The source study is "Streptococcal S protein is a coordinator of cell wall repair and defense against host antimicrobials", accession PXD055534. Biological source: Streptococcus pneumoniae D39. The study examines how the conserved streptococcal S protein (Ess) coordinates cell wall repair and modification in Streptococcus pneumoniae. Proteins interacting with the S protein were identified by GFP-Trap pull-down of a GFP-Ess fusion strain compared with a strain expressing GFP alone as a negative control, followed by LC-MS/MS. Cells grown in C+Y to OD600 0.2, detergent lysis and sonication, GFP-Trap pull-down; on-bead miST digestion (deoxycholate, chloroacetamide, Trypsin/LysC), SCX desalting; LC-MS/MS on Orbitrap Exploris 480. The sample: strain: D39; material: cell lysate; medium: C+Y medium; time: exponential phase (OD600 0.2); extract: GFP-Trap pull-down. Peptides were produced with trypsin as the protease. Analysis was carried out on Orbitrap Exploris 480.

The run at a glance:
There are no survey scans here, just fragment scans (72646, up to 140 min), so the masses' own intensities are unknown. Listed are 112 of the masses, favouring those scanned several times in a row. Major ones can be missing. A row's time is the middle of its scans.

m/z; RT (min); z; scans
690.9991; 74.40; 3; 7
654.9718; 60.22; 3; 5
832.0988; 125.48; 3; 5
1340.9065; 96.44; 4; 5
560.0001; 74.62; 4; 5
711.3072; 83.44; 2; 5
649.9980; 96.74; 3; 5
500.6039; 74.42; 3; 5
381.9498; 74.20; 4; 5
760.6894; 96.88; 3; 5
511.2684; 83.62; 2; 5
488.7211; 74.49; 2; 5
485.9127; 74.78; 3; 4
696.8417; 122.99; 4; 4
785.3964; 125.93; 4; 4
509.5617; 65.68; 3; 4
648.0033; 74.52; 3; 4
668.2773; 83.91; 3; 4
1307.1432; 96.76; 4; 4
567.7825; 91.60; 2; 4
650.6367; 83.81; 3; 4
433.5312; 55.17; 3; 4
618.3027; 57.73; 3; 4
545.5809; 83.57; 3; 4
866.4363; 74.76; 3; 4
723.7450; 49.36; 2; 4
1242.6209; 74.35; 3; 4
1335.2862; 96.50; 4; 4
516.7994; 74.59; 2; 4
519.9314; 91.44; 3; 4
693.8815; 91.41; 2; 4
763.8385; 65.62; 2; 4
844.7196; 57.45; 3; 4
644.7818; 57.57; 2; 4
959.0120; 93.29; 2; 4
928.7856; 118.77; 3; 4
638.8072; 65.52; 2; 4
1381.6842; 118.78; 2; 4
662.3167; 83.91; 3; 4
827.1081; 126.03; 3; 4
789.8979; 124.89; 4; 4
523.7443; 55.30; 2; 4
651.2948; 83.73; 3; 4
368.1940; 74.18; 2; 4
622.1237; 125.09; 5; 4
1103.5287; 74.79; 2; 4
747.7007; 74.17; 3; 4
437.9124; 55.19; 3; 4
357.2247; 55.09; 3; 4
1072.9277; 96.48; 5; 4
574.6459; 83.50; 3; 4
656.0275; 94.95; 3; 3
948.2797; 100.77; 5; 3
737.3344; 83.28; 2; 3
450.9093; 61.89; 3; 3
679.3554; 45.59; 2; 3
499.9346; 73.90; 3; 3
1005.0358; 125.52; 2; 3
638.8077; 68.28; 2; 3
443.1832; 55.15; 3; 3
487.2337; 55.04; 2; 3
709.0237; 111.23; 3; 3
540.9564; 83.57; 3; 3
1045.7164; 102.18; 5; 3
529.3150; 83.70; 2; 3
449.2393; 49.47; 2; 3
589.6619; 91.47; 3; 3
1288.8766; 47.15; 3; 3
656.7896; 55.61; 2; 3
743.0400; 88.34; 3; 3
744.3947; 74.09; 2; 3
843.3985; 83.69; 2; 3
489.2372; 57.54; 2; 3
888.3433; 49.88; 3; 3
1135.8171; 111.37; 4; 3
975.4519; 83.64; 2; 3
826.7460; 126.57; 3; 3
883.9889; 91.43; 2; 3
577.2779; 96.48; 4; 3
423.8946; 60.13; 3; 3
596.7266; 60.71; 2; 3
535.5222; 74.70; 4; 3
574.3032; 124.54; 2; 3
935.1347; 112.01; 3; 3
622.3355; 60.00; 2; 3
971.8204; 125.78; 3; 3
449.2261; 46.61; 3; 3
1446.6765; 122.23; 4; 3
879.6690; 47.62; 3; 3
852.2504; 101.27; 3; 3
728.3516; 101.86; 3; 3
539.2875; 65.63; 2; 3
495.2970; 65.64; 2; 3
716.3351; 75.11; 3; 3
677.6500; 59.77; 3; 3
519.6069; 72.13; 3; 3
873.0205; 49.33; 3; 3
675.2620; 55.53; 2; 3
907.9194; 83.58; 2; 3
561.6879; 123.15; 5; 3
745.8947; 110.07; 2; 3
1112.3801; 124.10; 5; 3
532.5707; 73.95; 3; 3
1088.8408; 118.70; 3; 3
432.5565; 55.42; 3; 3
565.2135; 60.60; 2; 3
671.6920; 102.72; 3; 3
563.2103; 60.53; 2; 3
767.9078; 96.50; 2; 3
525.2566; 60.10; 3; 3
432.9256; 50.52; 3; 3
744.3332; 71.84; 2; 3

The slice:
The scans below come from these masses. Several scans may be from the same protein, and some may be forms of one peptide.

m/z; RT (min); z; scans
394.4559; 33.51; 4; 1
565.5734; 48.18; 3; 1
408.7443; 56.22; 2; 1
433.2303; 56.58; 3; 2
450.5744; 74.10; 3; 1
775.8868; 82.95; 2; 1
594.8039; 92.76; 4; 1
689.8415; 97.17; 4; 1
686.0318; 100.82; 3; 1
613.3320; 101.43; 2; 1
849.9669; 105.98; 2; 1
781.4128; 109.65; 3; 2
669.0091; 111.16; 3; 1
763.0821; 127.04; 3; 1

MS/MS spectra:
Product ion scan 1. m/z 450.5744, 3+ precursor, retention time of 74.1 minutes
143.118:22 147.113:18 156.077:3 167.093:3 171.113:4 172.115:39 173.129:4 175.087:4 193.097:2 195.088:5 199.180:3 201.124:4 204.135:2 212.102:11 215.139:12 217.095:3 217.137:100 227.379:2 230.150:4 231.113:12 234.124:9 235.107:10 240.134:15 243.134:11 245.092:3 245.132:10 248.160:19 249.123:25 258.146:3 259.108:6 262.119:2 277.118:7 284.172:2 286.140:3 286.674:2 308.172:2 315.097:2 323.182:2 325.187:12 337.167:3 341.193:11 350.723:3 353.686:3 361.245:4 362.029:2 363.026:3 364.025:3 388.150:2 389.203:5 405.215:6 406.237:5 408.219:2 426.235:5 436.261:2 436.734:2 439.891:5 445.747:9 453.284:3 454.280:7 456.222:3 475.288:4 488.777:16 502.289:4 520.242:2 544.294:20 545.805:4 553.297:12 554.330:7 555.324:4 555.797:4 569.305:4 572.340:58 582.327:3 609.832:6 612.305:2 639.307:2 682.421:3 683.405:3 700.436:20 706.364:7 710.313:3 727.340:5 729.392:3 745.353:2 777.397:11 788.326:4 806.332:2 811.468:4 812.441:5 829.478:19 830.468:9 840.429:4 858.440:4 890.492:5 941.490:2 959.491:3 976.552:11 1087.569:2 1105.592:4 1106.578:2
Peak identities:
147.113 → y1
212.102 → internal PN
215.139 → internal IT
217.137 → a2
230.150 → y2-H2O
240.134 → internal EK-H2O
243.134 → internal IE
245.132 → b2
248.160 → y2
249.123 → internal EF-CO
258.146 → internal EK
259.108 → internal EF-H2O
277.118 → internal EF
286.674 → y5++
325.187 → internal PNI
350.723 → y6++
361.245 → y3
405.215 → internal FEK
406.237 → y7-H2O++
426.235 → internal PNIT
453.284 → internal KPNI
475.288 → y4
488.777 → y8++
544.294 → y9-H2O++
553.297 → y9++
554.330 → y5-H2O
572.340 → y5
682.421 → y6-H2O
683.405 → y6-NH3
700.436 → y6
811.468 → y7-H2O
829.478 → y7
976.552 → y8
1087.569 → y9-H2O
1105.592 → y9
Suggested sequence: MIEFEKPNITK [99%]

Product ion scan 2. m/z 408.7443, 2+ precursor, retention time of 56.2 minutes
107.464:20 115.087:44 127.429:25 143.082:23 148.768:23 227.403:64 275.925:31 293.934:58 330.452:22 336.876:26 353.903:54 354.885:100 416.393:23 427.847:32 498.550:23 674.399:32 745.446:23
Peak identities:
115.087 → a2
143.082 → b2
674.399 → y6
745.446 → y7
Suggested sequence: AASDLIVK [90%]

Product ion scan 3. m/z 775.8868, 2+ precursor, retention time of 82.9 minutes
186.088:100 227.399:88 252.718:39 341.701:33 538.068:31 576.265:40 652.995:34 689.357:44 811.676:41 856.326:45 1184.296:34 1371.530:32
Peak identities:
186.088 → b2
576.265 → y6
689.357 → y7
Suggested sequence: GQIGETYLIGADGEK [60%]

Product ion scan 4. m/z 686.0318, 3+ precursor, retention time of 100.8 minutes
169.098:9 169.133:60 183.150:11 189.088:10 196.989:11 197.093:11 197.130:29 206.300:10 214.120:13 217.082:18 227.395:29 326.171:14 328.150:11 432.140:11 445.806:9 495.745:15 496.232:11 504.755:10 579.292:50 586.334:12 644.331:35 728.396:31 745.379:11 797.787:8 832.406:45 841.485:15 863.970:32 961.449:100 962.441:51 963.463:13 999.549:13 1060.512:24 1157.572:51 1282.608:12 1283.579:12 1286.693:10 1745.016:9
Peak identities:
189.088 → a2
217.082 → b2
728.396 → y6
841.485 → y7
863.970 → y15++
1286.693 → y11
Suggested sequence: TDLPETIETSKLPEDVIR [90%]
Likely also present: VNPVESTPWWR, 2+, precursor 685.85. Ions: b2 214.120, y4 644.331, y5 745.379, y7 961.449, y9 1157.572

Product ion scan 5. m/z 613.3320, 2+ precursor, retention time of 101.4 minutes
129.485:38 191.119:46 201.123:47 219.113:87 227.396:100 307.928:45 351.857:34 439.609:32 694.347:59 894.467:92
Peak identities:
191.119 → a2
201.123 → internal IS
219.113 → b2
694.347 → y6
894.467 → y8
Suggested sequence: FAISLAQSFNK [90%]

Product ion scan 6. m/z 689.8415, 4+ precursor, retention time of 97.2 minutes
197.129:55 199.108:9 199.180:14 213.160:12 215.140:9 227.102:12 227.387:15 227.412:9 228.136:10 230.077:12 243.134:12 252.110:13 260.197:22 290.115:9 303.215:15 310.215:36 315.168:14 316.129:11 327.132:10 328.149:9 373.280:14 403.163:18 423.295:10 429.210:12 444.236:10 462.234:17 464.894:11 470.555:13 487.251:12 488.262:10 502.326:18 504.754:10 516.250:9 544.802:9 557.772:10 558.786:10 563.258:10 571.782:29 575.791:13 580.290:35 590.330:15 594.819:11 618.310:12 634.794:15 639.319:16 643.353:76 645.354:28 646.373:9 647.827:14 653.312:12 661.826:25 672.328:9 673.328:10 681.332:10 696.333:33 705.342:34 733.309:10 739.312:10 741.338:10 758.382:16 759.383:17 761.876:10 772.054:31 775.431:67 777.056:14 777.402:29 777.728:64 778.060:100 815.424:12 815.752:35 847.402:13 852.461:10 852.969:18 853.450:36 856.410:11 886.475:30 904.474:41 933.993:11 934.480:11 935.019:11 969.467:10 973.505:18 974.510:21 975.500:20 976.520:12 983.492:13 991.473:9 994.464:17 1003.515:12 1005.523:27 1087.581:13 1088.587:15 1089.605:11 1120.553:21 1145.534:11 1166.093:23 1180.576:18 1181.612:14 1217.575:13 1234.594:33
Peak identities:
260.197 → y2
315.168 → b3
328.149 → internal PET
373.280 → y3
403.163 → internal ESW
429.210 → internal WEI
444.236 → y7-NH3++
462.234 → b4
470.555 → b13+++
502.326 → y4
571.782 → b11-NH3++
580.290 → b11++
590.330 → b5
653.312 → b12-NH3++
661.826 → b12++
696.333 → b13-H2O++
705.342 → b13++
761.876 → b14++
775.431 → y6
847.402 → y14-H2O++
856.410 → y14++
886.475 → y7-H2O
904.474 → y7
991.473 → b18++
1005.523 → y8
1120.553 → y9
1217.575 → y10-NH3
1234.594 → y10
Suggested sequence: KADFKPETAGNYSLNDTESWEIIK [99%]

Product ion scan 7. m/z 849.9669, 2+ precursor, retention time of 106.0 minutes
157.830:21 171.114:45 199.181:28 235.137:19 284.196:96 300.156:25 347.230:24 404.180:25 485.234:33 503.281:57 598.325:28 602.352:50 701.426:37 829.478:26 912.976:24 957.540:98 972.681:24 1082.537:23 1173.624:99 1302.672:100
Peak identities:
171.114 → b2
284.196 → b3
503.281 → y4
602.352 → y5
701.426 → y6
829.478 → y7
957.540 → y9
1173.624 → y11
1302.672 → y12
Suggested sequence: GLLLESEGAQVVNLEK [99%]

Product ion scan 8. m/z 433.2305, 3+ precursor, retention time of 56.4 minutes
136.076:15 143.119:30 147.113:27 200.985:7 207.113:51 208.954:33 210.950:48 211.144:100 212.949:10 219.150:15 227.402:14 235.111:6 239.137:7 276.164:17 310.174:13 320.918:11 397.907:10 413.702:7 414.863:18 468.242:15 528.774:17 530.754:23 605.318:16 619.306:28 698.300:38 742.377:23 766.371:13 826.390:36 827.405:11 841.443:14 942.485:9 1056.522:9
Peak identities:
147.113 → y1
528.774 → y9++
605.318 → y5
742.377 → y6
841.443 → y7
942.485 → y8
1056.522 → y9
Suggested sequence: AGINTVHDLTEK [99%]

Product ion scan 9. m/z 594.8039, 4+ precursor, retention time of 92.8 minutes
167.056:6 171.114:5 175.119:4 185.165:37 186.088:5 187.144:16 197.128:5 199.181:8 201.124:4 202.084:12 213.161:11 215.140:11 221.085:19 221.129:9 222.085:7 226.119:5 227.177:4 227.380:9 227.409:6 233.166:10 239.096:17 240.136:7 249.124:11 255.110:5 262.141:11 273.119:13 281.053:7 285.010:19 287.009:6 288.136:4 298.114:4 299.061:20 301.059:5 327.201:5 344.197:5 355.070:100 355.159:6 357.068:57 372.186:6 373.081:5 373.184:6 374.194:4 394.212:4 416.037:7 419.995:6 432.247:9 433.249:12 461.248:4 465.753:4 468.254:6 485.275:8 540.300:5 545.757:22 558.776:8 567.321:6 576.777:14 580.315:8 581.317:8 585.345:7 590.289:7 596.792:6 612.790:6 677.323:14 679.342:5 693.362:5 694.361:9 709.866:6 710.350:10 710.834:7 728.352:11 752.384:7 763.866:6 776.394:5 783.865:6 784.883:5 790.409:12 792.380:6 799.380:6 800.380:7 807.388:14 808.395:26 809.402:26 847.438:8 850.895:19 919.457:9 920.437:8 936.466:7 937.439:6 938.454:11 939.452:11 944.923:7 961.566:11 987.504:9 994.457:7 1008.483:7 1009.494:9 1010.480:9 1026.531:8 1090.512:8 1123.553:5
Peak identities:
175.119 → y1
461.248 → b9++
590.289 → p-NH3++++
677.323 → y11++
693.362 → b7
694.361 → b7 isotope
792.380 → y6-NH3
808.395 → b8
809.402 → y6
1009.494 → y8
1010.480 → y17++
Suggested sequence: AGINTVHDLTEKSEAEMM[Oxidation]KVR as its M+1 isotope [15%] or AGINTVHDLTEKSEAEM[Oxidation]MKVR as its M+1 isotope [10%]
Same sequence; the site is what is uncertain.

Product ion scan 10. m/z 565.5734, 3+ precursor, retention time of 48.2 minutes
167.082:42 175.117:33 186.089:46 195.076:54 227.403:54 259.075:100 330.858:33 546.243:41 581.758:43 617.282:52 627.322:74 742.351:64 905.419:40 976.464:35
Peak identities:
175.117 → y1
186.089 → internal GQ
259.075 → b2-H2O
546.243 → y9++
581.758 → y10++
617.282 → y11++
627.322 → y5
742.351 → y6
905.419 → y7
976.464 → y8
Suggested sequence: EM[Oxidation]GQAADAYDHVTDR [99%]

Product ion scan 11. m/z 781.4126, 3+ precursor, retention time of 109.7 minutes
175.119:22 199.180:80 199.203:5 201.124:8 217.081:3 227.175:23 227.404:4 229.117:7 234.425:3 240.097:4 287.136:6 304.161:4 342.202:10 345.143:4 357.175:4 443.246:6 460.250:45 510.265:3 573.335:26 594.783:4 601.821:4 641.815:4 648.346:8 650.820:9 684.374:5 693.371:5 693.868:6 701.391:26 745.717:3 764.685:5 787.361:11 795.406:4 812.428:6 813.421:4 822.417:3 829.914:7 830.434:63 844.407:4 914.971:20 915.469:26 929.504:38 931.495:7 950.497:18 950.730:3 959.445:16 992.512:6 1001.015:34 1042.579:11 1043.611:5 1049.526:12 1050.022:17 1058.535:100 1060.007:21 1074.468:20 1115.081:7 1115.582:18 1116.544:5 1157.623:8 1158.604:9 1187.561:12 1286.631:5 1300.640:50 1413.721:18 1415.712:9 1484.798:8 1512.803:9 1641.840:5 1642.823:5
Peak identities:
175.119 → y1
199.180 → a2
201.124 → internal ID-CO
217.081 → internal DT
227.175 → b2
229.117 → internal ID
287.136 → y2-NH3
304.161 → y2
342.202 → b3
345.143 → internal DTAG
357.175 → internal VEQ
443.246 → b4
460.250 → y4
573.335 → y5
641.815 → b12-H2O++
650.820 → b12++
684.374 → y6-NH3
701.391 → y6
812.428 → y7-H2O
813.421 → y7-NH3
829.914 → y14++
830.434 → y7
914.971 → y16++
915.469 → y16++ isotope
929.504 → y8
950.497 → y17++
992.512 → y18-NH3++
1001.015 → y18++
1042.579 → y9
1049.526 → y19-H2O++
1050.022 → y19-NH3++
1058.535 → y19++
1115.081 → y20++
1115.582 → y20++ isotope
1157.623 → y10
1300.640 → b12
1413.721 → b13
1484.798 → a14
1512.803 → b14
1641.840 → b15
Suggested sequence: LIDTAGIRETDDIVEQIGVER [99%]

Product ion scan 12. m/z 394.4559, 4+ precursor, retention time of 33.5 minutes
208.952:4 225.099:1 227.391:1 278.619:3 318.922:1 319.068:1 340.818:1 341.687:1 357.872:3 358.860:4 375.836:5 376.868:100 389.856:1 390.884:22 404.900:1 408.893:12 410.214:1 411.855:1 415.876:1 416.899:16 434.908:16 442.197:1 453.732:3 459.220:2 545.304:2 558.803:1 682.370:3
Peak identities:
341.687 → y5++
410.214 → y6++
442.197 → b4-NH3
453.732 → y7++
459.220 → b4
545.304 → y4
558.803 → y9++
682.370 → y5
Suggested sequence: SKENPLSHHEQLR [90%]

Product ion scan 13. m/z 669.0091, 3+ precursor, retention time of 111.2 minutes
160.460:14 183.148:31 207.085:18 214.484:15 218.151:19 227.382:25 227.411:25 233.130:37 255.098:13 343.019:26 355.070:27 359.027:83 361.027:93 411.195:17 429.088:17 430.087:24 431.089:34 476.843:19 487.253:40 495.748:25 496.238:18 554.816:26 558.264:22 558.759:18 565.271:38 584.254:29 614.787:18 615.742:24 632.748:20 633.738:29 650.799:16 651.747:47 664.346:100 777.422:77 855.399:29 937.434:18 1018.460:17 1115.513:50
Peak identities:
218.151 → y2
558.264 → y9++
565.271 → b6
614.787 → y10++
664.346 → b7
777.422 → b8
855.399 → y7
1018.460 → y8
1115.513 → y9
Suggested sequence: AGHEVAVILPYYDMVEAK [90%]

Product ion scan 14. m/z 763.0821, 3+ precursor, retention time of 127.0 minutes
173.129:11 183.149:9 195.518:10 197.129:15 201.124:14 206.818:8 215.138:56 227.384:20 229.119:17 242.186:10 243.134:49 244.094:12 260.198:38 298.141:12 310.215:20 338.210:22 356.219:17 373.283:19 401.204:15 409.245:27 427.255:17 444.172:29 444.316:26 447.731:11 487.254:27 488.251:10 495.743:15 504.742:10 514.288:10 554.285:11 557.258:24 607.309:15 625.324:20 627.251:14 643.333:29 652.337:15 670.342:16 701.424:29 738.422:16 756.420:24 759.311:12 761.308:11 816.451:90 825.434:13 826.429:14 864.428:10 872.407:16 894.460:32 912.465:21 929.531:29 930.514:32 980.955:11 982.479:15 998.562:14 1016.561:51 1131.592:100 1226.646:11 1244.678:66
Peak identities:
173.129 → internal LS-CO
201.124 → internal LS
215.138 → a2
229.119 → internal ID
242.186 → y2-H2O
243.134 → b2
244.094 → internal DQ
260.198 → y2
338.210 → b3-H2O
356.219 → b3
373.283 → y3
401.204 → internal IASE
409.245 → b4-H2O
427.255 → b4
444.172 → internal DQEA
444.316 → y4
514.288 → b5
625.324 → b6-H2O
643.333 → b6
701.424 → y6
756.420 → b7
816.451 → y7
825.434 → b8-H2O
912.465 → b9-H2O
929.531 → y8
998.562 → y9-H2O
1016.561 → y9
1131.592 → y10
1244.678 → y11
Suggested sequence: ELIASELSSIIDSLDQEAILK [99%]

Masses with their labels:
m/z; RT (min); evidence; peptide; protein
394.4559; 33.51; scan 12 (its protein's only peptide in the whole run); SKENPLSHHEQLR; psr (rests on one peptide)
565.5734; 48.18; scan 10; EM[Oxidation]GQAADAYDHVTDR; cps2N
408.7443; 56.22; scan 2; AASDLIVK; cps2N
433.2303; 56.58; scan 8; AGINTVHDLTEK; rpoA
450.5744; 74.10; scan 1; MIEFEKPNITK; rpoA
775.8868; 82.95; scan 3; GQIGETYLIGADGEK (uncertain); cps2N, if the peptide is right
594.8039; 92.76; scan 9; AGINTVHDLTEKSEAEMM[Oxidation]KVR as its M+1 isotope (only a guess); rpoA, if the peptide is right
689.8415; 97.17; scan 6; KADFKPETAGNYSLNDTESWEIIK; argS
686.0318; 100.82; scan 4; TDLPETIETSKLPEDVIR; mnmE
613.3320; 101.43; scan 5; FAISLAQSFNK; argS
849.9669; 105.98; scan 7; GLLLESEGAQVVNLEK; argS
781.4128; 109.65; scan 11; LIDTAGIRETDDIVEQIGVER; mnmE
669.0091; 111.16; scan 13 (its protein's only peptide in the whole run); AGHEVAVILPYYDMVEAK; glgA (rests on one peptide)
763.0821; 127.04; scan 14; ELIASELSSIIDSLDQEAILK; argS

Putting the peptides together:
- Scans 1 and 8: 2 peptides of DNA-directed RNA polymerase subunit alpha (rpoA, Q04ML1). These scans cover residues 1-11 and 267-278 of its 311 residues. Scan 9 may belong here too.
- Scans 2 and 10: 2 peptides of dTDP-glucose 4,6-dehydratase (cps2N, Q04MA3). These scans cover residues 166-173 and 270-284 of its 349 residues. Scan 3 may belong here too.
- Scans 4 and 11: 2 peptides of tRNA modification GTPase MnmE (mnmE, Q04KR8). These scans cover residues 275-295 and 339-356 of its 457 residues.
- Scans 5, 6, 7 and 14: 4 peptides of Arginine--tRNA ligase (argS, Q04I94). These scans cover residues 5-25, 274-289, 463-486 and 510-520 of its 563 residues.